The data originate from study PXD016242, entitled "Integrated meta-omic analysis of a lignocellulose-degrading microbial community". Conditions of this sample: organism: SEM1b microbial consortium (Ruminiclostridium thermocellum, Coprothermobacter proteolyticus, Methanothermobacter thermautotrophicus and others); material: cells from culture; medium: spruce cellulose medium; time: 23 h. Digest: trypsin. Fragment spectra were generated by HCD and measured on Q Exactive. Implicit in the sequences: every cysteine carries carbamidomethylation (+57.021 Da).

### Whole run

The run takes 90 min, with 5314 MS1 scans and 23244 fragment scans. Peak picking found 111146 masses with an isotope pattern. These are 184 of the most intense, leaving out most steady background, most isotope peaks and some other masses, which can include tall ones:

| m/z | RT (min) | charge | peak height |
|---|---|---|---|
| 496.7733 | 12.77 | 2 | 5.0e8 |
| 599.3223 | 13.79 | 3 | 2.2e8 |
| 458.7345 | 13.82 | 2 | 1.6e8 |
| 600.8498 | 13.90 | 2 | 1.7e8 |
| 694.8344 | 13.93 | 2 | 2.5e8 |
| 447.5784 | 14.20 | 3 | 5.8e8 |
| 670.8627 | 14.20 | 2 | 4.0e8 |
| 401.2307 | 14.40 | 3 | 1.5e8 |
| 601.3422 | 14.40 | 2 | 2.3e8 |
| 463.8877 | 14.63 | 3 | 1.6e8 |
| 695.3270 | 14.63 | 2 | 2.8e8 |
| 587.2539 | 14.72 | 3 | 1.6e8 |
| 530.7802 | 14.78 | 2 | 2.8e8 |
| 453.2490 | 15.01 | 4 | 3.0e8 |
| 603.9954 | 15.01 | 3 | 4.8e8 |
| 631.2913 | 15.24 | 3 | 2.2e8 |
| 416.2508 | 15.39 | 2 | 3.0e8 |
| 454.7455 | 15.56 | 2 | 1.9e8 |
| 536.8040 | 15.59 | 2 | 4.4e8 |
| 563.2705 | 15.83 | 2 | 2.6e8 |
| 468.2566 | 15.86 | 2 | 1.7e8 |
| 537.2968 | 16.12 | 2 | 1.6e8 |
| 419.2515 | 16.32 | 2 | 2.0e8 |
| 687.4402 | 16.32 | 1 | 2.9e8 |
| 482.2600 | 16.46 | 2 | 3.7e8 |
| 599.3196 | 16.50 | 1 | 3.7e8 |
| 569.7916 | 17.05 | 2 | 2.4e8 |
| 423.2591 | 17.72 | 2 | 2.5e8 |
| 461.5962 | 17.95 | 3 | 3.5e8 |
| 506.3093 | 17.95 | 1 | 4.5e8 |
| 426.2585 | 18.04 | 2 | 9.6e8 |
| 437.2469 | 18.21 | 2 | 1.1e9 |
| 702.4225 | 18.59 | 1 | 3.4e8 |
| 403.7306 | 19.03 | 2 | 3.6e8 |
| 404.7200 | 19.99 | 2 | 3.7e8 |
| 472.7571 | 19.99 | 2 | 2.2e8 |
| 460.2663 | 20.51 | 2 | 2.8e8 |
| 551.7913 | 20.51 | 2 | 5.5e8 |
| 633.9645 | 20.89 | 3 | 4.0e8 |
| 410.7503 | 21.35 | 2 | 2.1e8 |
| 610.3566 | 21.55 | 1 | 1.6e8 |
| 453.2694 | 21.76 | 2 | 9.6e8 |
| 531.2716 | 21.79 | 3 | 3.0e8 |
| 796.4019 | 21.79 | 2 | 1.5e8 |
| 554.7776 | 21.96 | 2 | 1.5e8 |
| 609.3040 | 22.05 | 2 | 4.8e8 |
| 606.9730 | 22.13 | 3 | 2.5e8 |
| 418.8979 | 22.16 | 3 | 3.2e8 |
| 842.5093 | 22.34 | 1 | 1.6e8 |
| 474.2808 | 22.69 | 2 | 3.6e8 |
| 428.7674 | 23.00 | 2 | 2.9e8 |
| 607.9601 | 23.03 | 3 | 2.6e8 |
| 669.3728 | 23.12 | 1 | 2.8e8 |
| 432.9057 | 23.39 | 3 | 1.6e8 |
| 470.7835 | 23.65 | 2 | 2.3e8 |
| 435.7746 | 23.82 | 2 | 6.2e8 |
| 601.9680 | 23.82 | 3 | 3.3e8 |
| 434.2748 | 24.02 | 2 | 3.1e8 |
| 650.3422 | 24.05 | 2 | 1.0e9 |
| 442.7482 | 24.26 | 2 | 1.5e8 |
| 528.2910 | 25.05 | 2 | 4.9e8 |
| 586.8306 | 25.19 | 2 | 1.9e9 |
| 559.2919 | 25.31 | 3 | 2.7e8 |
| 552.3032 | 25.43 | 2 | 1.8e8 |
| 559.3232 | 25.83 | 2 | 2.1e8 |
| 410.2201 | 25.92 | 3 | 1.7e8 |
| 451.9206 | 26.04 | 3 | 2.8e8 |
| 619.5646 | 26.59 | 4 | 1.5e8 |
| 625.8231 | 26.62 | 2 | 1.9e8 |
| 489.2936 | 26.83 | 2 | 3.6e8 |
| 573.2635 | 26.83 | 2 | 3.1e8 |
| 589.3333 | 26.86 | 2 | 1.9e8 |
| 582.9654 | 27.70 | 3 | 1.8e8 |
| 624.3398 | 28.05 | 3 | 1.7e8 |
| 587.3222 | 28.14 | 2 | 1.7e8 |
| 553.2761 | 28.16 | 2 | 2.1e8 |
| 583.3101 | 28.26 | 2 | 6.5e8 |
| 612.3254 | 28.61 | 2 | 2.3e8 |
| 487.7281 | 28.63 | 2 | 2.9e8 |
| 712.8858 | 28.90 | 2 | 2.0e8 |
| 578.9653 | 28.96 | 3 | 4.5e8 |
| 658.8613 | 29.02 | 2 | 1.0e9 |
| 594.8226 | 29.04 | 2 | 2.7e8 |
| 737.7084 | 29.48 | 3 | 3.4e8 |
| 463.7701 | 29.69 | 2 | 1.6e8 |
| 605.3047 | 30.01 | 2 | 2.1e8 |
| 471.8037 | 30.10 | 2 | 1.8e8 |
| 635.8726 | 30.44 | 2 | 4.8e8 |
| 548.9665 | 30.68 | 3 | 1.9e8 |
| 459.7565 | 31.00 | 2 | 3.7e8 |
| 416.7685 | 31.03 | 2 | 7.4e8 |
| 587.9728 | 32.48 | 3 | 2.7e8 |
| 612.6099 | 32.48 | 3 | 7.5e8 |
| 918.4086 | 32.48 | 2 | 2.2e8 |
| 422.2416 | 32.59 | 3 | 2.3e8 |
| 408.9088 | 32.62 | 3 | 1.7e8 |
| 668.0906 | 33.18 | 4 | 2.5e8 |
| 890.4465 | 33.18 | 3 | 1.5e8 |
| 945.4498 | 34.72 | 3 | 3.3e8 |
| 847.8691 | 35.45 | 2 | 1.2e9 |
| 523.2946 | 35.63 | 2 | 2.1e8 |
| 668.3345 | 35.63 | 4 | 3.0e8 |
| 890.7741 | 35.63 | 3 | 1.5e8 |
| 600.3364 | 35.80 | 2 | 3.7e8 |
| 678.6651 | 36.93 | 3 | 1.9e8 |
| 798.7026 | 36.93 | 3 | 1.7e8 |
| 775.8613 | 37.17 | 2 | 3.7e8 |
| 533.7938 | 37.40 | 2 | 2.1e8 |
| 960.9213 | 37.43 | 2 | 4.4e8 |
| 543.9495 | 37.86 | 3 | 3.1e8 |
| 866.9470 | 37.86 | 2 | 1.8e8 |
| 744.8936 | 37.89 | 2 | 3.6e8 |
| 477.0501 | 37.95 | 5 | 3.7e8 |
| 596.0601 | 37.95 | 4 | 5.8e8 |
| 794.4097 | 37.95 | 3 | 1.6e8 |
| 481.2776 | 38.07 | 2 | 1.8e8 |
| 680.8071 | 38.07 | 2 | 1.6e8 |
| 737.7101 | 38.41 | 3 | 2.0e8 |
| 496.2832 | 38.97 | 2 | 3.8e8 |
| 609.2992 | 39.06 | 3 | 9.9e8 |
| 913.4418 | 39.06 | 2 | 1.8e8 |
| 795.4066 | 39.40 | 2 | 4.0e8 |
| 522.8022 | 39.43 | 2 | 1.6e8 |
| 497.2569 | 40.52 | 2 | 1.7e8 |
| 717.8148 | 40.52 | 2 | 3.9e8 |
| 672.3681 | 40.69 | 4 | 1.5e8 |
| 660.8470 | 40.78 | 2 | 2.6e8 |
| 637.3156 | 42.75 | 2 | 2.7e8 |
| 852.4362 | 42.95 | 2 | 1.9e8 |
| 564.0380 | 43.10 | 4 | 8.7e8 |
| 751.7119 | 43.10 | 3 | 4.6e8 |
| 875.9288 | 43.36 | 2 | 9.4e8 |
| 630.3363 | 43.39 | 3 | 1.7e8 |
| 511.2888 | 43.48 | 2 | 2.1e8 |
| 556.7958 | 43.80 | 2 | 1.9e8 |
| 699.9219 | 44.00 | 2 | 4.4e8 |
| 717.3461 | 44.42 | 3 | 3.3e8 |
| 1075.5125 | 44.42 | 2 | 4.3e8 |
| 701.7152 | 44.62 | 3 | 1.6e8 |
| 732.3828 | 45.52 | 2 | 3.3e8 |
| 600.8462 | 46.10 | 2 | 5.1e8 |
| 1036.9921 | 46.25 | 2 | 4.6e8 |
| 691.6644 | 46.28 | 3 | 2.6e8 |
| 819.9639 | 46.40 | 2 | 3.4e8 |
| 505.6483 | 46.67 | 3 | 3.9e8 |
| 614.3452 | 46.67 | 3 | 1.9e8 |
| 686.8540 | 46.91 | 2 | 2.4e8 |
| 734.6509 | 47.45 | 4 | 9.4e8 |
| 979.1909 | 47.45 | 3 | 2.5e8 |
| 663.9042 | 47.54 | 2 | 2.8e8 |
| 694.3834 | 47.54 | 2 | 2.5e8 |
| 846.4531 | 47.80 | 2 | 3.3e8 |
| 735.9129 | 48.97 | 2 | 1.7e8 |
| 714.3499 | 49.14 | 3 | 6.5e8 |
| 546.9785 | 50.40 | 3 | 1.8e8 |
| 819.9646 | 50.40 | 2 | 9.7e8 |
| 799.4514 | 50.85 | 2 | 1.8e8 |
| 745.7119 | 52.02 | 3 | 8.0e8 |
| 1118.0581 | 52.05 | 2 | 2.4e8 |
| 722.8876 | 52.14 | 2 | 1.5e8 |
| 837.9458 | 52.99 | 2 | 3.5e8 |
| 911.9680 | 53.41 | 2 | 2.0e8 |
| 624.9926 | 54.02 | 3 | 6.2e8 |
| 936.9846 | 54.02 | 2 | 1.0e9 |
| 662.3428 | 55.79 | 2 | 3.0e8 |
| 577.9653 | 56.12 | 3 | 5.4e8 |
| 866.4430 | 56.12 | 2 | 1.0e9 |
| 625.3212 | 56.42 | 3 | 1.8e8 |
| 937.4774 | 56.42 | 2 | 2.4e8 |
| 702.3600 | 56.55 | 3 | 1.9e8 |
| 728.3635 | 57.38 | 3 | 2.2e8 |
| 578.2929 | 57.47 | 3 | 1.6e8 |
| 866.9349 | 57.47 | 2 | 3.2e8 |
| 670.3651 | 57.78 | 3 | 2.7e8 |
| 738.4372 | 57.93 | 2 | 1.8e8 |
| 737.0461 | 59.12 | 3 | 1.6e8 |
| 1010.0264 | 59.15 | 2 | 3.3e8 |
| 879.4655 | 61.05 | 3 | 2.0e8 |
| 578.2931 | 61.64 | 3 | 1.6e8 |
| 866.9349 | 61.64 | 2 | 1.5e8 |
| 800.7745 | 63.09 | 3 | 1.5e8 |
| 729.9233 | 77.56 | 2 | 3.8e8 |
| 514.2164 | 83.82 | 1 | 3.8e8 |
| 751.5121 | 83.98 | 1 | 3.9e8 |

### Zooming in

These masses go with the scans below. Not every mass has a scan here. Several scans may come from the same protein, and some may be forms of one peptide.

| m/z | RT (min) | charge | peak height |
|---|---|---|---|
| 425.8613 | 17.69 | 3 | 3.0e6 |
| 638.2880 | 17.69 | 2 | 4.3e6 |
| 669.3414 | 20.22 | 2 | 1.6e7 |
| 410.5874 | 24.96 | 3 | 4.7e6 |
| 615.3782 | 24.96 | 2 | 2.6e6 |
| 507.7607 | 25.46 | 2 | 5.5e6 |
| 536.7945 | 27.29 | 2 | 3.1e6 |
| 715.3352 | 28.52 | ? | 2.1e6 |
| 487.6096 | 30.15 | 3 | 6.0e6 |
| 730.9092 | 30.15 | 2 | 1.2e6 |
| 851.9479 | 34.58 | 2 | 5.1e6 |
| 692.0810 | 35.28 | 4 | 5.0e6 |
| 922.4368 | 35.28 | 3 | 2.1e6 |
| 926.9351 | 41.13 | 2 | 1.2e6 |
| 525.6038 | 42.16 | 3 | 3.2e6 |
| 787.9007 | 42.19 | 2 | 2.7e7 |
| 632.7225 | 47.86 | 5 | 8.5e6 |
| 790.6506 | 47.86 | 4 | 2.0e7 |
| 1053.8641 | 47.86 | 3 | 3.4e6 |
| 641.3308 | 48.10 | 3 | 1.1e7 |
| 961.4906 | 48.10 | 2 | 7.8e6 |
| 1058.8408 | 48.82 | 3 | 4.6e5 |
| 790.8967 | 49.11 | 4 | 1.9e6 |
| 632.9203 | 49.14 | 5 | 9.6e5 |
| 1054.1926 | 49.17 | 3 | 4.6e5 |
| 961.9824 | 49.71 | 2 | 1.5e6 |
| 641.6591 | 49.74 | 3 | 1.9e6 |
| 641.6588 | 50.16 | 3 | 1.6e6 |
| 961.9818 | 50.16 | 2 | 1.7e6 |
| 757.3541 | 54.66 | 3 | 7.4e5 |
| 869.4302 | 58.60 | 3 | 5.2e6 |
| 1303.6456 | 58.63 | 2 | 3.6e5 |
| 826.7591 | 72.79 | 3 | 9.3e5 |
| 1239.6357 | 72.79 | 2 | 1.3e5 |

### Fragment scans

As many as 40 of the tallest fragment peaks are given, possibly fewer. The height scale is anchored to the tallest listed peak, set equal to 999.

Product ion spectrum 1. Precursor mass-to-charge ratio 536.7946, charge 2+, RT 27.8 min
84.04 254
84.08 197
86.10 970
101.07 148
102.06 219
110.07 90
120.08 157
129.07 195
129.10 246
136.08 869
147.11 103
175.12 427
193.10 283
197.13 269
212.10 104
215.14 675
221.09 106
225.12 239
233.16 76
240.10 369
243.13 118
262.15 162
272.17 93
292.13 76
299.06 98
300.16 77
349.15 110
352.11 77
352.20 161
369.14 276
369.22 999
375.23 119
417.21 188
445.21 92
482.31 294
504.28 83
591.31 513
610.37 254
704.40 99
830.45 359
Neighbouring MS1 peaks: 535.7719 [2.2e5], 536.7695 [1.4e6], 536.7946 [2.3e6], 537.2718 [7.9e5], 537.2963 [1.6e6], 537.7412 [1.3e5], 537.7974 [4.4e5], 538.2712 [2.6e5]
Peak labels:
ion	m/z
y_1	175.12
y_2	272.17
y_3	369.22
y_4	482.31
y_5	610.37
y_7	830.45
b_2	243.13
b_3	300.16
y_3-NH3	352.20
b_2-H2O	225.12
b_4-H2O	445.21
a_1	102.06
a_2	215.14
int. GY-CO	193.10
int. GY	221.09
int. YQ	292.13
int. GYQ	349.15
E-H2O immonium	84.04
L/I immonium	86.10
Q immonium	101.07
Y immonium	136.08
Candidate sequences: {"ELGYQIPPR": "confident, 99%"}

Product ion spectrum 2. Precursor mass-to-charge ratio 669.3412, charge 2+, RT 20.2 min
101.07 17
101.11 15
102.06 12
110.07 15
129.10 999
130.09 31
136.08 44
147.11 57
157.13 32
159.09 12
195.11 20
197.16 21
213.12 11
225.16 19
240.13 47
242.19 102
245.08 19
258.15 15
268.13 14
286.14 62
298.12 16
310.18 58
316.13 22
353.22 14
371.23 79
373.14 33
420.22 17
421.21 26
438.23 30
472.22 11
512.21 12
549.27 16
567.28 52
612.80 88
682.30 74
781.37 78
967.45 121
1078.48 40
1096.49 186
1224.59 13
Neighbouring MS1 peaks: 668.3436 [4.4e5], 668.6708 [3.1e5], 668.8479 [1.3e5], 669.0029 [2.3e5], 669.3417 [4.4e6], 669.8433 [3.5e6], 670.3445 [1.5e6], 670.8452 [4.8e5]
Peak labels:
ion	m/z
y_1	147.11
y_2	310.18
y_3	438.23
y_4	567.28
y_5	682.30
y_6	781.37
y_7	967.45
y_8	1096.49
y_9	1224.59
y_9(2+)	612.80
b_2	242.19
b_3	371.23
y_1-H2O	129.10
y_1-NH3	130.09
y_3-H2O	420.22
y_3-NH3	421.21
y_4-H2O	549.27
y_8-H2O	1078.48
b_2-NH3	225.16
b_3-H2O	353.22
int. KE-H2O	240.13
int. DE	245.08
int. KE	258.15
int. EW-H2O	298.12
int. EW	316.13
int. DEQ	373.14
Q immonium	101.07
K immonium	101.11
E immonium	102.06
Y immonium	136.08
W immonium	159.09
Candidate sequences: {"IKEWVDEQYK": "confident, 99%"}

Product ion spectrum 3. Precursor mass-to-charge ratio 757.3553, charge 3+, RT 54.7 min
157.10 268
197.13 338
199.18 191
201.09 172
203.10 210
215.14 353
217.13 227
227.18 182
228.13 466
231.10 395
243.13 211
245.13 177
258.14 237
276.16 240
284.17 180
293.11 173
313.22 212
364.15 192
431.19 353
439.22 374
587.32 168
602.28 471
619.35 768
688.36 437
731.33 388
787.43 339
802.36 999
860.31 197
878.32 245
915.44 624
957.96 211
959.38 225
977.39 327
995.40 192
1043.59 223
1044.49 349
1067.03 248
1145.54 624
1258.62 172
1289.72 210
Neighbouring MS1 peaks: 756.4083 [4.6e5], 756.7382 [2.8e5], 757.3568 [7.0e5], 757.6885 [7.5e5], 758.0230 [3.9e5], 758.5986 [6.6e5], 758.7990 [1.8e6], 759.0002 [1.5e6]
Peak labels:
ion	m/z
y_2	276.16
y_3	439.22
y_4	602.28
y_5	731.33
y_6	802.36
y_7	915.44
y_8	1044.49
y_9	1145.54
y_10	1258.62
y_2-H2O	258.14
int. AEY	364.15
Candidate sequences: {"GTTDSMDTTVITEIAEYYEK picked at isotope +3": "probable, 90%"}

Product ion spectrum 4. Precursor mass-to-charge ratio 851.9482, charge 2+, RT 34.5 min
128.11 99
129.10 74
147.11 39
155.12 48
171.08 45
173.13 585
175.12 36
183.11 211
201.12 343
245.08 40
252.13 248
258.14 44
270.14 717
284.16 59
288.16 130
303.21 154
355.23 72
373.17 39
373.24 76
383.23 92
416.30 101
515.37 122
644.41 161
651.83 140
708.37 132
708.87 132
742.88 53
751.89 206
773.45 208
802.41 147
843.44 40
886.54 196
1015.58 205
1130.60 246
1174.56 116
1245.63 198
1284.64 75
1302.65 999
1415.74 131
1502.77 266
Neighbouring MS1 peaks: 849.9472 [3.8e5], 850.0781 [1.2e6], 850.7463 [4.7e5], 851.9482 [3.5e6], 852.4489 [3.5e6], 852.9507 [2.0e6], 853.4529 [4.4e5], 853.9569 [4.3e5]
Peak labels:
ion	m/z
y_1	147.11
y_2	303.21
y_3	416.30
y_4	515.37
y_5	644.41
y_6	773.45
y_7	886.54
y_8	1015.58
y_9	1130.60
y_10	1245.63
y_11	1302.65
y_11(2+)	651.83
y_12	1415.74
y_12(2+)	708.37
y_13	1502.77
y_13(2+)	751.89
y_14(2+)	802.41
b_2	201.12
b_3	288.16
y_1-H2O	129.10
y_11-H2O	1284.64
y_13-H2O(2+)	742.88
b_2-H2O	183.11
b_3-H2O	270.14
b_4-H2O	383.23
a_2	173.13
int. DE	245.08
int. SIG	258.14
int. SIGD	373.17
y_12(2+) 13C	708.87
Candidate sequences: {"VTSIGDDELEEVIRK": "confident, 99%"}

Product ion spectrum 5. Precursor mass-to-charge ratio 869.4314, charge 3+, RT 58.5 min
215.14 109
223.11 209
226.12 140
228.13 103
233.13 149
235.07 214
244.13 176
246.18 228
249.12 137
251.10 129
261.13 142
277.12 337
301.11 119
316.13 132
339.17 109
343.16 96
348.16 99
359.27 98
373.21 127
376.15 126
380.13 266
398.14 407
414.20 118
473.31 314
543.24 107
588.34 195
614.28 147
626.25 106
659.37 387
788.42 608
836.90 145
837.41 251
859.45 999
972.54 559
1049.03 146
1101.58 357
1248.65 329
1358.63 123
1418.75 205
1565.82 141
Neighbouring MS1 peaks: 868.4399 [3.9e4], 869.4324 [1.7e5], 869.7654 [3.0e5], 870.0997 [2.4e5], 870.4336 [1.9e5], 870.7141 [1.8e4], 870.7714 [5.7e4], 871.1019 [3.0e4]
Peak labels:
ion	m/z
y_2	246.18
y_3	359.27
y_4	473.31
y_5	588.34
y_6	659.37
y_7	788.42
y_8	859.45
y_9	972.54
y_10	1101.58
y_11	1248.65
y_13	1418.75
y_14	1565.82
b_2	251.10
b_3	398.14
b_5	626.25
b_12	1358.63
b_3-H2O	380.13
b_11-H2O(2+)	614.28
a_2	223.11
int. NL	228.13
int. M[Oxidation]L-CO	233.13
int. SM[Oxidation]	235.07
int. DK	244.13
int. FE-CO	249.12
int. M[Oxidation]L	261.13
int. FE	277.12
int. ADN	301.11
int. DNL	343.16
int. SM[Oxidation]L	348.16
int. M[Oxidation]LD	376.15
int. ADNL	414.20
Candidate sequences: {"YSM[Oxidation]LDTADKFGLFELAEADNLVK": "confident, 99%"}

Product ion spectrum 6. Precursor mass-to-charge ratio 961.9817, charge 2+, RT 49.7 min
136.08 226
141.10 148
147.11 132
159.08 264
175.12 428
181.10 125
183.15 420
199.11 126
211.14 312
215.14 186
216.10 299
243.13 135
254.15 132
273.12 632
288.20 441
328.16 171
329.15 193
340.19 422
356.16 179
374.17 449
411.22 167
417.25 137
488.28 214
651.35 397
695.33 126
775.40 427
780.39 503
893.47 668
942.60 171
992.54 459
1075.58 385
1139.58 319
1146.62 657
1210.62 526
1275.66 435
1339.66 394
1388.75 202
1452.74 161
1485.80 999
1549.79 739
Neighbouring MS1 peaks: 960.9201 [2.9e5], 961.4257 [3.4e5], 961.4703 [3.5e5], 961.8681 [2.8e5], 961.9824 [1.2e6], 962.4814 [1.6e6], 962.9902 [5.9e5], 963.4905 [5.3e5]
Peak labels:
ion	m/z
y_1	175.12
y_2	288.20
y_3	417.25
y_4	488.28
y_5	651.35
y_6	780.39
y_7	893.47
y_8	992.54
y_9	1139.58
y_10	1210.62
y_11	1339.66
y_12	1452.74
y_13	1549.79
y_13(2+)	775.40
b_2	159.08
b_3	273.12
b_4	374.17
y_9-CH4SO	1075.58
y_10-CH4SO	1146.62
y_11-CH4SO	1275.66
y_12-CH4SO	1388.75
y_13-CH4SO	1485.80
b_4-H2O	356.16
b_7-H2O	695.33
int. TP-H2O	181.10
int. PL-CO	183.15
int. TP	199.11
int. PL	211.14
int. LE-CO	215.14
int. NT	216.10
int. LE	243.13
int. PLE	340.19
int. PLEA	411.22
Y immonium	136.08
Candidate sequences: {"TGNTPLEAM[Oxidation]VIEYAQ[Deamidated]LR": "confident, 99%"}

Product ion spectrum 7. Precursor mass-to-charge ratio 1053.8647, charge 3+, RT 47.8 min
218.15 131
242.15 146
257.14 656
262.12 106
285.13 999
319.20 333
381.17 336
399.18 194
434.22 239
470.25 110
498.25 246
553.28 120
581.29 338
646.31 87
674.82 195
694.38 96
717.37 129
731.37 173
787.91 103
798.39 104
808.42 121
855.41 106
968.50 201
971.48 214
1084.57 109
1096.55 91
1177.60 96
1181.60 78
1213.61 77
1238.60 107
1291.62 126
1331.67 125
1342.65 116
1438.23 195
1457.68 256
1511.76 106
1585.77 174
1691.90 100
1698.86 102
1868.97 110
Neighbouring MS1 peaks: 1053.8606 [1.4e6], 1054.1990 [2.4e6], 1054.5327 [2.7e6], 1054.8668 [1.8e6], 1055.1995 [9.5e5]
Peak labels:
ion	m/z
y_2	218.15
y_3	319.20
y_4	434.22
y_5	581.29
y_6	694.38
y_7	808.42
y_8	971.48
y_9	1084.57
y_10	1213.61
y_11	1342.65
y_12	1457.68
y_13	1585.77
y_14	1698.86
y_16	1868.97
y_19(2+)	1096.55
y_21(2+)	1181.60
y_24(2+)	1331.67
y_26(2+)	1438.23
y_27(2+)	1511.76
b_2	285.13
b_3	399.18
b_4	498.25
b_7	798.39
b_8	855.41
b_9	968.50
b_10(2+)	553.28
b_12	1291.62
b_12(2+)	646.31
b_13(2+)	674.82
b_14(2+)	731.37
b_15(2+)	787.91
b_3-H2O	381.17
a_2	257.14
a_4	470.25
int. AGI	242.15
int. FN	262.12
Candidate sequences: {"HFNVTQAGIHADGLLKDEEIYNIFDTAK": "confident, 99%"}

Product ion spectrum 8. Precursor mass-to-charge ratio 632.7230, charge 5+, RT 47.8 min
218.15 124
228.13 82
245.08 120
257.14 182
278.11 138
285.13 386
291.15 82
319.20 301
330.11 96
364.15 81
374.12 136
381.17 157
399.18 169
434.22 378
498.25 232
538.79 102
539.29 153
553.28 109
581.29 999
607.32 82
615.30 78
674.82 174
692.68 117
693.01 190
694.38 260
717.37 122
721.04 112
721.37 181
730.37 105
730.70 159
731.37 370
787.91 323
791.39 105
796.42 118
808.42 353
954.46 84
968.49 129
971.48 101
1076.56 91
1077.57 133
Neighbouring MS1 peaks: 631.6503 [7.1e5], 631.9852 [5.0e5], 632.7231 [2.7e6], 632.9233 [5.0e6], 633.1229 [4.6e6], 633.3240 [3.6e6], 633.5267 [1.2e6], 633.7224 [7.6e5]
The same neutral mass as scan 7, at another charge and at about the same time. The peaks in common include scan 7's b_15(2+), y_2, y_3, y_4, y_5, y_6, y_7 and y_8.
Peak labels:
ion	m/z
y_2	218.15
y_3	319.20
y_4	434.22
y_5	581.29
y_6	694.38
y_7	808.42
y_8	971.48
b_2	285.13
b_3	399.18
b_4	498.25
b_9	968.49
b_10(2+)	553.28
b_13(2+)	674.82
b_14(2+)	731.37
b_15(2+)	787.91
b_19(3+)	692.68
b_20(3+)	730.37
y_7-NH3	791.39
y_8-NH3	954.46
b_3-H2O	381.17
a_2	257.14
int. NI	228.13
int. DE	245.08
int. YN	278.11
int. FDT	364.15
int. DEE	374.12
b_19(3+) 13C	693.01
b_20(3+) 13C	730.70
Candidate sequences: {"HFNVTQAGIHADGLLKDEEIYNIFDTAK": "confident, 99%"}

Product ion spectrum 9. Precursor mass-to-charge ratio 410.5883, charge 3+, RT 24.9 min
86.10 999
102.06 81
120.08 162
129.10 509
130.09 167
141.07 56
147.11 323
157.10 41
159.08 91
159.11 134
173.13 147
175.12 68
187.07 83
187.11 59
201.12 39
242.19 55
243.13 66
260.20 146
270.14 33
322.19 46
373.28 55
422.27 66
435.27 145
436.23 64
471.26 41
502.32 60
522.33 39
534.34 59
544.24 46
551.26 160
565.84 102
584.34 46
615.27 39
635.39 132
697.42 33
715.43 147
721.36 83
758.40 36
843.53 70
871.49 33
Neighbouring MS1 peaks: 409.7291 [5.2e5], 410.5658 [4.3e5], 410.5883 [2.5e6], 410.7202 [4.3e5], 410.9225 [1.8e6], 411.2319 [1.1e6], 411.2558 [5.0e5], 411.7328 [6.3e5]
Peak labels:
ion	m/z
y_1	147.11
y_2	260.20
y_3	373.28
y_7	715.43
y_8	843.53
y_8(2+)	422.27
y_10(2+)	522.33
y_11(2+)	565.84
b_2	187.11
y_1-H2O	129.10
y_1-NH3	130.09
y_2-H2O	242.19
y_7-H2O	697.42
a_2	159.11
int. SL-CO	173.13
int. SL	201.12
L/I immonium	86.10
Candidate sequences: {"VSSLKGDGLLIK": "confident, 99%"}

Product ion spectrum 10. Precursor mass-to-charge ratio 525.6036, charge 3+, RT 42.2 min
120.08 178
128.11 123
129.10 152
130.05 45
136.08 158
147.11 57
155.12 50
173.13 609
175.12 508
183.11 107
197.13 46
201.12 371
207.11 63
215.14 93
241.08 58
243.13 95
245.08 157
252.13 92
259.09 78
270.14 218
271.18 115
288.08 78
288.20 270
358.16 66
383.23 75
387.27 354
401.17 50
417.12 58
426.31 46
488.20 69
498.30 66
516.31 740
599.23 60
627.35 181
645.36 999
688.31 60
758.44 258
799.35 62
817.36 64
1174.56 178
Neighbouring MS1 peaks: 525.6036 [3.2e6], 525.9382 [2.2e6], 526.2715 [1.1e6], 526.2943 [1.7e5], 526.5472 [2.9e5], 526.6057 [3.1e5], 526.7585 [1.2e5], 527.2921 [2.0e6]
Compared with scan 4, this peptide measures about 128.09 Da lighter. Recurring here: scan 4's b_2. Moved by the same mass: that scan's y_2 to 175.12 (y_1 here), y_3 to 288.20 (y_2 here), y_4 to 387.27 (y_3 here), y_5 to 516.31 (y_4 here), y_6 to 645.36 (y_5 here).
Peak labels:
ion	m/z
y_1	175.12
y_2	288.20
y_3	387.27
y_4	516.31
y_5	645.36
y_6	758.44
y_10	1174.56
b_2	201.12
b_7	688.31
b_8	817.36
y_2-NH3	271.18
y_4-H2O	498.30
y_5-H2O	627.35
b_2-H2O	183.11
b_3-H2O	270.14
b_4-H2O	383.23
b_8-H2O	799.35
a_2	173.13
int. EL-CO	215.14
int. EE-H2O	241.08
int. EL	243.13
int. DE	245.08
int. EE	259.09
int. GDD	288.08
int. DEL	358.16
int. IGDD	401.17
int. GDDE	417.12
Candidate sequences: {"VTSIGDDELEEVIR": "confident, 99%"}

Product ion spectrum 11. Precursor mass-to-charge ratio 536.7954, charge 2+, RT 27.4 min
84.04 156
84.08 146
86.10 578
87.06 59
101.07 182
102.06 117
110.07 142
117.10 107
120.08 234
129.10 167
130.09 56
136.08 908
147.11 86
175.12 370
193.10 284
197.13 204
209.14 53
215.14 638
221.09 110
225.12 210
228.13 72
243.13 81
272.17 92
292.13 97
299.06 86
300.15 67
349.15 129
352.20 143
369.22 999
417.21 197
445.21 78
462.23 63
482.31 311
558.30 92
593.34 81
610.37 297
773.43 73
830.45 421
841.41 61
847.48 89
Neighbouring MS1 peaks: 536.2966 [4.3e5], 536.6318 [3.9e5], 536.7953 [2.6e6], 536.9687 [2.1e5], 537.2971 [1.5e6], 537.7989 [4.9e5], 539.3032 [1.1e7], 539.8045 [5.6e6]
The same precursor as scan 1 and at about the same time. Shared peaks include scan 1's b_2, b_3, y_1, y_2, y_3, y_4, y_5 and y_7.
Peak labels:
ion	m/z
y_1	175.12
y_2	272.17
y_3	369.22
y_4	482.31
y_5	610.37
y_6	773.43
y_7	830.45
b_2	243.13
b_3	300.15
y_3-NH3	352.20
y_5-NH3	593.34
b_2-H2O	225.12
b_4-H2O	445.21
a_1	102.06
a_2	215.14
int. GY-CO	193.10
int. GY	221.09
int. YQ	292.13
int. GYQ	349.15
int. LGYQ	462.23
E-H2O immonium	84.04
L/I immonium	86.10
Q immonium	101.07
Y immonium	136.08
Candidate sequences: {"ELGYQIPPR": "confident, 99%"}

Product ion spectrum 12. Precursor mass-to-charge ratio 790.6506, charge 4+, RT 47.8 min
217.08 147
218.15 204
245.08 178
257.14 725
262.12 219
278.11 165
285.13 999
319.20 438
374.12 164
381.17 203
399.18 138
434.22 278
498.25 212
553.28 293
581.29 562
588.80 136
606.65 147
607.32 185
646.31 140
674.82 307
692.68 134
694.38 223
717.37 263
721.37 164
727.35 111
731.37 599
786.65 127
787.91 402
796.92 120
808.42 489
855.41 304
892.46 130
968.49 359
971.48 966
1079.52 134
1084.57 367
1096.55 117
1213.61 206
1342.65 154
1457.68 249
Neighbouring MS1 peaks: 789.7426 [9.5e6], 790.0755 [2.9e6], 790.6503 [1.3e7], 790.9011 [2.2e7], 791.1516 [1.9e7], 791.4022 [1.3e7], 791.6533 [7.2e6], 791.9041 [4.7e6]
The same neutral mass as scan 7, at another charge and at about the same time. Shared peaks include that scan's y_6, y_7, y_8, y_9, y_10, y_11, y_12 and y_19(2+).
Peak labels:
ion	m/z
y_2	218.15
y_3	319.20
y_4	434.22
y_5	581.29
y_6	694.38
y_7	808.42
y_8	971.48
y_9	1084.57
y_10	1213.61
y_11	1342.65
y_12	1457.68
y_19(2+)	1096.55
b_2	285.13
b_3	399.18
b_4	498.25
b_6	727.35
b_8	855.41
b_9	968.49
b_10(2+)	553.28
b_11(2+)	588.80
b_12(2+)	646.31
b_13(2+)	674.82
b_14(2+)	731.37
b_15(2+)	787.91
b_17(3+)	606.65
b_19(3+)	692.68
b_3-H2O	381.17
a_2	257.14
int. DT	217.08
int. DE	245.08
int. FN	262.12
int. YN	278.11
int. DEE	374.12
Candidate sequences: {"HFNVTQAGIHADGLLKDEEIYNIFDTAK": "confident, 99%"}

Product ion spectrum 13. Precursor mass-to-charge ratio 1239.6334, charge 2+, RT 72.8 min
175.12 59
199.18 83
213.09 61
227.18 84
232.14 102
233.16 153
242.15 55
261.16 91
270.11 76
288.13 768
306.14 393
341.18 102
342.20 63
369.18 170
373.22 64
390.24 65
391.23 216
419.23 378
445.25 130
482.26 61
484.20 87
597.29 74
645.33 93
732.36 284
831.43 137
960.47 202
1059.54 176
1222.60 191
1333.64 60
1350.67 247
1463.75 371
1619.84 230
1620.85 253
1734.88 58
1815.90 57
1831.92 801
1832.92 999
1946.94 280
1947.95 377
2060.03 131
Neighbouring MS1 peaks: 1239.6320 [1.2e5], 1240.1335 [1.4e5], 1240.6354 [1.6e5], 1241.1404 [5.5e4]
Peak labels:
ion	m/z
y_1	175.12
y_2	232.14
y_4	445.25
y_6	645.33
y_7	732.36
y_8	831.43
y_9	960.47
y_10	1059.54
y_11	1222.60
y_12	1350.67
y_13	1463.75
y_15	1619.84
y_17	1831.92
y_18	1946.94
y_19	2060.03
b_3	306.14
b_4	419.23
y_12-NH3	1333.64
b_3-H2O	288.13
b_17-H2O	1815.90
a_4	391.23
int. II-CO	199.18
int. DP	213.09
int. II	227.18
int. FI-CO	233.16
int. IQ	242.15
int. FI	261.16
int. PDG	270.11
int. IID	342.20
int. PDGV	369.18
int. PDGVI	482.26
y_15 13C	1620.85
y_17 13C	1832.92
y_18 13C	1947.95
Candidate sequences: {"GTFIIDPDGVIQYVEVSAENVGR": "confident, 99%"}

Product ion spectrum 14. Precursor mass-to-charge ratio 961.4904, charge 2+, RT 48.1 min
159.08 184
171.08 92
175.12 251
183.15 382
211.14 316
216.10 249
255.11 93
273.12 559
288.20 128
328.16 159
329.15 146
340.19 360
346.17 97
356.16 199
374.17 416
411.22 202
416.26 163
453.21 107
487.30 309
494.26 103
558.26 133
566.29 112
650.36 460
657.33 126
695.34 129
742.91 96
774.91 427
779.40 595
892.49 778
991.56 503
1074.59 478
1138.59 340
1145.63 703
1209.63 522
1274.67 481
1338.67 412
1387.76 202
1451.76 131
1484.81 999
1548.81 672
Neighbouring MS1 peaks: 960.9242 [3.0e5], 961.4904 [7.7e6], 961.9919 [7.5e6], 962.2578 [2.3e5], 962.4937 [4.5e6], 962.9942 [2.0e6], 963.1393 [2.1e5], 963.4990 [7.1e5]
Relative to scan 6, this peptide measures about 0.98 Da lighter. Shared peaks include scan 6's b_2, b_3, b_4, y_1 and y_2. Moved by the same mass: scan 6's y_3 to 416.26, y_4 to 487.30, y_5 to 650.36, y_6 to 779.40, y_7 to 892.49.
Peak labels:
ion	m/z
y_1	175.12
y_2	288.20
y_3	416.26
y_4	487.30
y_5	650.36
y_6	779.40
y_7	892.49
y_8	991.56
y_9	1138.59
y_10	1209.63
y_11	1338.67
y_12	1451.76
y_13	1548.81
y_13(2+)	774.91
b_2	159.08
b_3	273.12
b_4	374.17
y_9-CH4SO	1074.59
y_10-CH4SO	1145.63
y_11-CH4SO	1274.67
y_12-CH4SO	1387.76
y_13-CH4SO	1484.81
y_13-CH4SO(2+)	742.91
b_3-H2O	255.11
b_4-H2O	356.16
b_5-H2O	453.21
b_6-H2O	566.29
b_7-H2O	695.34
a_4	346.17
int. PL-CO	183.15
int. PL	211.14
int. NT	216.10
int. PLE	340.19
int. PLEA	411.22
int. PLEAM[Oxidation]	558.26
int. PLEAM[Oxidation]V	657.33
Candidate sequences: {"TGNTPLEAM[Oxidation]VIEYAQLR": "confident, 99%"}

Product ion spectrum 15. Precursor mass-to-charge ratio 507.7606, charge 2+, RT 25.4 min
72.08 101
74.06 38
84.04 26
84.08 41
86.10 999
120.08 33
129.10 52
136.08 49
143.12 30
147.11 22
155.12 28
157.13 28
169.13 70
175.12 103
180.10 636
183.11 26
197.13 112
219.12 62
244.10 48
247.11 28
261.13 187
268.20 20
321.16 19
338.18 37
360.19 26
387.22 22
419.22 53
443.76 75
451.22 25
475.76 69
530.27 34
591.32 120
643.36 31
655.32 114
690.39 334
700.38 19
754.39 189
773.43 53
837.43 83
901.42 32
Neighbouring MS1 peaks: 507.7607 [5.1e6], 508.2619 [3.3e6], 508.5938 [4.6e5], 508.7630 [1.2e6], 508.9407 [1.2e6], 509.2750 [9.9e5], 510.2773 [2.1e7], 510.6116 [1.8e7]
Peak labels:
ion	m/z
y_1	175.12
y_2	338.18
y_5	655.32
y_6	754.39
y_7	901.42
y_7(2+)	451.22
b_2	261.13
b_3	360.19
y_2-NH3	321.16
y_5-CH4SO	591.32
y_6-CH4SO	690.39
y_7-CH4SO	837.43
y_7-CH4SO(2+)	419.22
b_2-CH4SO	197.13
precursor-CH4SO(2+)	475.76
int. M[Oxidation]V-CO	219.12
int. M[Oxidation]V	247.11
V immonium	72.08
L/I immonium	86.10
Y immonium	136.08
Candidate sequences: {"IM[Oxidation]VM[Oxidation]GLYR": "confident, 99%"}

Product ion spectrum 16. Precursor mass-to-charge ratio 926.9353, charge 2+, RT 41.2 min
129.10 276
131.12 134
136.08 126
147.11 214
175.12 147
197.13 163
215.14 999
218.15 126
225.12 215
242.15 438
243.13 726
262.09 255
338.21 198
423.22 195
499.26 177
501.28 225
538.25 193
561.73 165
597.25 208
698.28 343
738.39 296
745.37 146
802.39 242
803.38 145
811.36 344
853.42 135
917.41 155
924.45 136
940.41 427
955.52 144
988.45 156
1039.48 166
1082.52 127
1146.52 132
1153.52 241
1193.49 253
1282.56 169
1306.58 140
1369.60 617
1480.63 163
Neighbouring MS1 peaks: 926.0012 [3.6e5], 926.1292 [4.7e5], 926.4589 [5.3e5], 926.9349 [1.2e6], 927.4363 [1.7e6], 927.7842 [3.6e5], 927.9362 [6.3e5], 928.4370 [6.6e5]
Peak labels:
ion	m/z
y_1	147.11
y_3	423.22
y_4	538.25
y_5	698.28
y_6	811.36
y_7	940.41
y_8	1039.48
y_9	1153.52
y_10	1282.56
y_11	1369.60
b_2	243.13
y_1-H2O	129.10
y_12-NH3	1480.63
y_14-H2O(2+)	853.42
b_2-H2O	225.12
b_3-H2O	338.21
a_2	215.14
int. LQ	242.15
Candidate sequences: {"EILQSENVELCDFEK": "confident, 99%"}

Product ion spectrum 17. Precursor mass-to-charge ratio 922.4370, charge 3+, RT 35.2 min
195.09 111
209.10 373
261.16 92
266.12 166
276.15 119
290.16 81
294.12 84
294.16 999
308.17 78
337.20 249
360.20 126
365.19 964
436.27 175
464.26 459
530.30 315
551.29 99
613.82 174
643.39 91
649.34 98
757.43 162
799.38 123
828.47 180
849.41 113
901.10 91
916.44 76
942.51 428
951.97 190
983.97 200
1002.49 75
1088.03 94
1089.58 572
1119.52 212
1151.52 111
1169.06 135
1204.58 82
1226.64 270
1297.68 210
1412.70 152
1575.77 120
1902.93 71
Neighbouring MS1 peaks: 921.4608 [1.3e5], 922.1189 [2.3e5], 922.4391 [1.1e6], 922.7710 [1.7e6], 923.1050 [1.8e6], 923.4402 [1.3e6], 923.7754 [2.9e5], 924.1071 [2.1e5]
Peak labels:
ion	m/z
y_3	360.20
y_5	530.30
y_6	643.39
y_7	757.43
y_8	828.47
y_9	942.51
y_10	1089.58
y_11	1226.64
y_11(2+)	613.82
y_12	1297.68
y_12(2+)	649.34
y_13	1412.70
y_14	1575.77
y_17(2+)	983.97
y_20(2+)	1151.52
b_3	294.16
b_4	365.19
b_5	464.26
b_6	551.29
b_8	799.38
y_17-CH4SO	1902.93
y_17-CH4SO(2+)	951.97
y_20-CH4SO(2+)	1119.52
a_4	337.20
a_5	436.27
precursor-CH4SO(3+)	901.10
precursor-H2O(3+)	916.44
int. GH	195.09
int. HA	209.10
int. GHA	266.12
int. HAV	308.17
Candidate sequences: {"VGHAVSM[Oxidation]TPFM[Oxidation]YDAHFNANIGLANR": "confident, 99%"}

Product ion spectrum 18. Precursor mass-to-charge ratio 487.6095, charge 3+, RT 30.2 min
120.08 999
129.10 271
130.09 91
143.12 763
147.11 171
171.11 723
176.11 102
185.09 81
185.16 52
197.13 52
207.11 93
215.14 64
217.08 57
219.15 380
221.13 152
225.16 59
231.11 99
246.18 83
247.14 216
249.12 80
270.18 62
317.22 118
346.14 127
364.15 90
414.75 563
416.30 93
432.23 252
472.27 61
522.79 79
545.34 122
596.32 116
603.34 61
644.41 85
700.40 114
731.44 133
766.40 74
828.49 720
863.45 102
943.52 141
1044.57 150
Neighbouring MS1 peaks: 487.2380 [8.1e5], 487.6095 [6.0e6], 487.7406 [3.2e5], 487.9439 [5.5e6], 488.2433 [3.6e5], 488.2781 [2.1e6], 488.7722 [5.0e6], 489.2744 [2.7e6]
Peak labels:
ion	m/z
y_1	147.11
y_3	416.30
y_4	545.34
y_5	644.41
y_6	731.44
y_7	828.49
y_7(2+)	414.75
y_8	943.52
y_8(2+)	472.27
y_9	1044.57
y_9(2+)	522.79
y_10(2+)	596.32
b_2	171.11
b_3	270.18
y_1-H2O	129.10
y_1-NH3	130.09
a_2	143.12
int. PS	185.09
int. TD	217.08
int. VF-CO	219.15
int. FT-CO	221.13
int. FT-H2O	231.11
int. VF	247.14
int. FT	249.12
int. FTD-H2O	346.14
int. FTD	364.15
F immonium	120.08
Candidate sequences: {"VAVFTDPSVELRK": "confident, 99%"}

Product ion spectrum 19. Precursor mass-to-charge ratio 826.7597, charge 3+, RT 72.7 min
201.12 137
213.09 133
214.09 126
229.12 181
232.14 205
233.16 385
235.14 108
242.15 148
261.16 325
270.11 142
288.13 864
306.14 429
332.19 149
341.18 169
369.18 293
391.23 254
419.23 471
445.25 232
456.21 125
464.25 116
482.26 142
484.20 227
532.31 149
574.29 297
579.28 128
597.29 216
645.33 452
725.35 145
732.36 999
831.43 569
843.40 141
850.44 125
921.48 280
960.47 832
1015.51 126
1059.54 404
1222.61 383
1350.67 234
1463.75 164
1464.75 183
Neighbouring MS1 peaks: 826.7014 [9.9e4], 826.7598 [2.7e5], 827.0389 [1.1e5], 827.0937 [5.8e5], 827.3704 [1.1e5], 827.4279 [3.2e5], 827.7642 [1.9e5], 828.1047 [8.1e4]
Same neutral mass as scan 13, in a different charge state and at about the same time. Recurring here: that scan's y_6, y_7, y_8, y_9, y_10, y_11, y_12 and y_13.
Peak labels:
ion	m/z
y_2	232.14
y_4	445.25
y_5	574.29
y_6	645.33
y_7	732.36
y_8	831.43
y_9	960.47
y_10	1059.54
y_11	1222.61
y_12	1350.67
y_13	1463.75
b_3	306.14
b_4	419.23
b_5	532.31
b_10	1015.51
b_3-H2O	288.13
a_4	391.23
int. ID-CO	201.12
int. DP	213.09
int. ID	229.12
int. FI-CO	233.16
int. IQ	242.15
int. FI	261.16
int. PDG	270.11
int. PDGV	369.18
int. PDGVI	482.26
y_13 13C	1464.75
Candidate sequences: {"GTFIIDPDGVIQYVEVSAENVGR": "confident, 99%"}

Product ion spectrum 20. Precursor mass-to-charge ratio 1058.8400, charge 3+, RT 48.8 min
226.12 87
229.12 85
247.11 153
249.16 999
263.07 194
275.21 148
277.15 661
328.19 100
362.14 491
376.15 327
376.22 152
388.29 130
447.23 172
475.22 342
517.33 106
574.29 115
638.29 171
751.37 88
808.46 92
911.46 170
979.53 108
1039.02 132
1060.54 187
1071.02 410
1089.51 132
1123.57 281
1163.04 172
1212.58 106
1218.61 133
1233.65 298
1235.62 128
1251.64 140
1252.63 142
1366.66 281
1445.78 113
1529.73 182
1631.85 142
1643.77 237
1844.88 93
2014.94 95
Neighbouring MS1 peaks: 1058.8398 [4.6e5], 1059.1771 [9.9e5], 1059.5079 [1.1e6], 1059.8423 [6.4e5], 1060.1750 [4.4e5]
Peak labels:
ion	m/z
y_2	275.21
y_3	388.29
y_4	517.33
y_6	808.46
y_8	979.53
y_10	1123.57
y_11	1251.64
y_12	1366.66
y_13	1529.73
y_14	1643.77
y_18	2014.94
y_19(2+)	1089.51
y_20(2+)	1163.04
y_21(2+)	1212.58
b_2	277.15
b_3	376.22
b_5	638.29
b_6	751.37
b_5-CH4SO	574.29
a_2	249.16
int. DL	229.12
int. VM[Oxidation]	247.11
int. M[Oxidation]D	263.07
int. DLV	328.19
int. VM[Oxidation]D	362.14
int. M[Oxidation]DL	376.15
int. IVM[Oxidation]D	475.22
y_11 13C	1252.63
Candidate sequences: {"YIVM[Oxidation]DLVFYGNSLNYDQGSGNYQELKK": "confident, 99%"}

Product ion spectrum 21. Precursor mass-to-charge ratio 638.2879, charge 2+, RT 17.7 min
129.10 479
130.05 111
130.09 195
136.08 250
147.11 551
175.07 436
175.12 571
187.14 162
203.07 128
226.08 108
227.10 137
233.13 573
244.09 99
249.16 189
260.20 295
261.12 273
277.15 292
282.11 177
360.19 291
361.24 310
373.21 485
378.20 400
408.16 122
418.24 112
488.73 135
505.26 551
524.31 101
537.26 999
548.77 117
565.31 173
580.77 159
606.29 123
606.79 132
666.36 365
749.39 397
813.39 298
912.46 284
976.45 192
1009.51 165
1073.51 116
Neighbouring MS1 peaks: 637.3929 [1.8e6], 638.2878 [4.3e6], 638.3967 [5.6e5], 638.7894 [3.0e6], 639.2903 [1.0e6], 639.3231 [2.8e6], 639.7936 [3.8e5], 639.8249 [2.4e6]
Peak labels:
ion	m/z
y_1	175.12
y_3	418.24
y_4	565.31
y_5	666.36
y_6	813.39
y_7	976.45
y_7(2+)	488.73
y_8	1073.51
y_8(2+)	537.26
y_9(2+)	580.77
b_2	203.07
y_6-CH4SO	749.39
y_7-CH4SO	912.46
y_8-CH4SO	1009.51
y_8-CH4SO(2+)	505.26
y_9-CH4SO(2+)	548.77
b_3-H2O	282.11
a_2	175.07
precursor-CH4SO(2+)	606.29
int. PYM[Oxidation]	408.16
Y immonium	136.08
precursor-CH4SO(2+) 13C	606.79
Candidate sequences: {"DSPYM[Oxidation]TFKDR": "confident, 99%"}

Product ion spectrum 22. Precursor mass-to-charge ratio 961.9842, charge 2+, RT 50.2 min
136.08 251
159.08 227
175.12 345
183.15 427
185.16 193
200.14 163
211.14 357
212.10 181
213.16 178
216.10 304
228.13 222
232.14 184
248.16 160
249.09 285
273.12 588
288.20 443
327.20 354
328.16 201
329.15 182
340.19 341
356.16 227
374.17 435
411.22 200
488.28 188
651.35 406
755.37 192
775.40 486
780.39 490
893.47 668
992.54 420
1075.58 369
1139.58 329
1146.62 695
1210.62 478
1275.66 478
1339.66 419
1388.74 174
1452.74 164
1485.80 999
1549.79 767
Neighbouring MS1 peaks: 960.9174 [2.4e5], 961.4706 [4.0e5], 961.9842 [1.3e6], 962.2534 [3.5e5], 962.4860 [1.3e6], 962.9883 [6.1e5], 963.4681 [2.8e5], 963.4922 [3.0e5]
Same precursor as scan 6 and at about the same time. Recurring here: that scan's y_7, y_8, y_9, y_10, y_11, y_12, y_13 and y_13(2+).
Peak labels:
ion	m/z
y_1	175.12
y_2	288.20
y_4	488.28
y_5	651.35
y_6	780.39
y_7	893.47
y_8	992.54
y_9	1139.58
y_10	1210.62
y_11	1339.66
y_12	1452.74
y_13	1549.79
y_13(2+)	775.40
b_2	159.08
b_3	273.12
b_4	374.17
y_9-CH4SO	1075.58
y_10-CH4SO	1146.62
y_11-CH4SO	1275.66
y_12-CH4SO	1388.74
y_13-CH4SO	1485.80
b_4-H2O	356.16
int. PL-CO	183.15
int. VI-CO	185.16
int. PL	211.14
int. VI	213.16
int. NT	216.10
int. PLE	340.19
int. PLEA	411.22
Y immonium	136.08
Candidate sequences: {"TGNTPLEAM[Oxidation]VIEYAQ[Deamidated]LR": "confident, 98%"}

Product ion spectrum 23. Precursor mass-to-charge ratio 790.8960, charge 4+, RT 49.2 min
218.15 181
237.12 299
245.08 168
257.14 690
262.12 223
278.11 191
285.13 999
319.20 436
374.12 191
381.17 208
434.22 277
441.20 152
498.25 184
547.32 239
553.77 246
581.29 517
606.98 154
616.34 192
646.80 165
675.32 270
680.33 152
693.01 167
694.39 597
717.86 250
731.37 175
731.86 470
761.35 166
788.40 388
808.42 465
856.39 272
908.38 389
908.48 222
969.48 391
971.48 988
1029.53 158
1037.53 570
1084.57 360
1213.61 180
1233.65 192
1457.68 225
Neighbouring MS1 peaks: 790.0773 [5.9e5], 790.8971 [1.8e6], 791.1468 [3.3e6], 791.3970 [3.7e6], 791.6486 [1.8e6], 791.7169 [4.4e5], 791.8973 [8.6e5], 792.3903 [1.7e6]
Against scan 8, this peptide measures about 0.98 Da heavier. The peaks in common include scan 8's b_2, b_4, y_2, y_3, y_4, y_5, y_7 and y_8. Shifted by that mass, divided by the ion's charge: scan 8's b_9 to 969.48, b_10(2+) to 553.77, b_13(2+) to 675.32, b_14(2+) to 731.86, b_15(2+) to 788.40.
Peak labels:
ion	m/z
y_2	218.15
y_3	319.20
y_4	434.22
y_5	581.29
y_7	808.42
y_8	971.48
y_9	1084.57
y_10	1213.61
y_12	1457.68
y_19(3+)	731.37
b_2	285.13
b_4	498.25
b_8	856.39
b_9	969.48
b_10(2+)	553.77
b_12(2+)	646.80
b_13(2+)	675.32
b_14(2+)	731.86
b_15(2+)	788.40
b_17(3+)	606.98
b_19(3+)	693.01
b_3-H2O	381.17
a_2	257.14
int. DE	245.08
int. FN	262.12
int. YN	278.11
int. DEE	374.12
Candidate sequences: {"HFNVTQ[Deamidated]AGIHADGLLKDEEIYNIFDTAK": "probable, 90%"}

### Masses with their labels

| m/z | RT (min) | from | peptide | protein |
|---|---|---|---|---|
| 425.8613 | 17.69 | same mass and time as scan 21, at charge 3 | DSPYM[Oxidation]TFKDR | Conserved protein (O27160) |
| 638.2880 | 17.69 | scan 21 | DSPYM[Oxidation]TFKDR | Conserved protein (O27160) |
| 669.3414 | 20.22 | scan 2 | IKEWVDEQYK | Pyruvate carboxyltransferase (A3DK73) |
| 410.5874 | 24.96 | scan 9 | VSSLKGDGLLIK | Conserved protein (O27160) |
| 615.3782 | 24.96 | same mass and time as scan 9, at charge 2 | VSSLKGDGLLIK | Conserved protein (O27160) |
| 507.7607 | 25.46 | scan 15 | IM[Oxidation]VM[Oxidation]GLYR | Conserved protein (O27160) |
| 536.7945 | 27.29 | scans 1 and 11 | ELGYQIPPR | Pyruvate carboxyltransferase (A3DK73) |
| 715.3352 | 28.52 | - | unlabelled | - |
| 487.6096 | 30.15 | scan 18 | VAVFTDPSVELRK | Conserved protein (O27160) |
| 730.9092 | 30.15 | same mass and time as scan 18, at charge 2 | VAVFTDPSVELRK | Conserved protein (O27160) |
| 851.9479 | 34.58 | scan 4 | VTSIGDDELEEVIRK | Pyruvate carboxyltransferase (A3DK73) |
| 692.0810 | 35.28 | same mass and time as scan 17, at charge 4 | VGHAVSM[Oxidation]TPFM[Oxidation]YDAHFNANIGLANR | Conserved protein (O27160) |
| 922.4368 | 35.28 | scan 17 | VGHAVSM[Oxidation]TPFM[Oxidation]YDAHFNANIGLANR | Conserved protein (O27160) |
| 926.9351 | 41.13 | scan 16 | EILQSENVELCDFEK | Conserved protein (O27160) |
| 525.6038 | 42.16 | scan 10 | VTSIGDDELEEVIR | Pyruvate carboxyltransferase (A3DK73) |
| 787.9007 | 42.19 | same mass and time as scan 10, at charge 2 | VTSIGDDELEEVIR | Pyruvate carboxyltransferase (A3DK73) |
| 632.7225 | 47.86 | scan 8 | HFNVTQAGIHADGLLKDEEIYNIFDTAK | Pyruvate carboxyltransferase (A3DK73) |
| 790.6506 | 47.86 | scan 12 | HFNVTQAGIHADGLLKDEEIYNIFDTAK | Pyruvate carboxyltransferase (A3DK73) |
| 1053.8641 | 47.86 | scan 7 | HFNVTQAGIHADGLLKDEEIYNIFDTAK | Pyruvate carboxyltransferase (A3DK73) |
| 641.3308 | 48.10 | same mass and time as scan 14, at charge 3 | TGNTPLEAM[Oxidation]VIEYAQLR | Pyruvate carboxyltransferase (A3DK73) |
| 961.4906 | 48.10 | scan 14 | TGNTPLEAM[Oxidation]VIEYAQLR | Pyruvate carboxyltransferase (A3DK73) |
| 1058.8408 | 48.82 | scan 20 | YIVM[Oxidation]DLVFYGNSLNYDQGSGNYQELKK | Conserved protein (O27160) |
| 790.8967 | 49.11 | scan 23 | HFNVTQ[Deamidated]AGIHADGLLKDEEIYNIFDTAK | Pyruvate carboxyltransferase (A3DK73) |
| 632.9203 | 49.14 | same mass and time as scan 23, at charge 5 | HFNVTQ[Deamidated]AGIHADGLLKDEEIYNIFDTAK | Pyruvate carboxyltransferase (A3DK73) |
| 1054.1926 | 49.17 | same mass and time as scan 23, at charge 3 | HFNVTQ[Deamidated]AGIHADGLLKDEEIYNIFDTAK | Pyruvate carboxyltransferase (A3DK73) |
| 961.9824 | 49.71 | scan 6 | TGNTPLEAM[Oxidation]VIEYAQ[Deamidated]LR | Pyruvate carboxyltransferase (A3DK73) |
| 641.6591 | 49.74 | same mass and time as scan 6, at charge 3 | TGNTPLEAM[Oxidation]VIEYAQ[Deamidated]LR | Pyruvate carboxyltransferase (A3DK73) |
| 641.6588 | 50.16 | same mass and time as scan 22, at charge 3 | TGNTPLEAM[Oxidation]VIEYAQ[Deamidated]LR | Pyruvate carboxyltransferase (A3DK73) |
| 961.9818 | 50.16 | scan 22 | TGNTPLEAM[Oxidation]VIEYAQ[Deamidated]LR | Pyruvate carboxyltransferase (A3DK73) |
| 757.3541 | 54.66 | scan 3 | GTTDSMDTTVITEIAEYYEK picked at isotope +3 | Pyruvate carboxyltransferase (A3DK73) |
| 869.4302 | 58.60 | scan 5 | YSM[Oxidation]LDTADKFGLFELAEADNLVK | Conserved protein (O27160) |
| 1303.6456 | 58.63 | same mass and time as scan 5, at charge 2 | YSM[Oxidation]LDTADKFGLFELAEADNLVK | Conserved protein (O27160) |
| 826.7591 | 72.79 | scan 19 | GTFIIDPDGVIQYVEVSAENVGR | Alkyl hydroperoxide reductase C (A3DGV4) |
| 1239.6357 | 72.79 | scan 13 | GTFIIDPDGVIQYVEVSAENVGR | Alkyl hydroperoxide reductase C (A3DGV4) |

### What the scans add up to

- Scans 1, 2, 3, 4, 6, 7, 8, 10, 11, 12, 14, 22 and 23: 7 peptides of Pyruvate carboxyltransferase (Cthe_3157, A3DK73, Acetivibrio thermocellus). These scans cover residues 298-343, 350-377, 422-431 and 435-449 of its 459 residues.
- Scans 5, 9, 15, 16, 17, 18, 20 and 21: 8 peptides of Conserved protein (MTH_1088, O27160, Methanothermobacter thermautotrophicus). These scans cover residues 6-32, 51-73, 122-146, 207-218, 227-241, 287-304 and 375-387 of its 391 residues.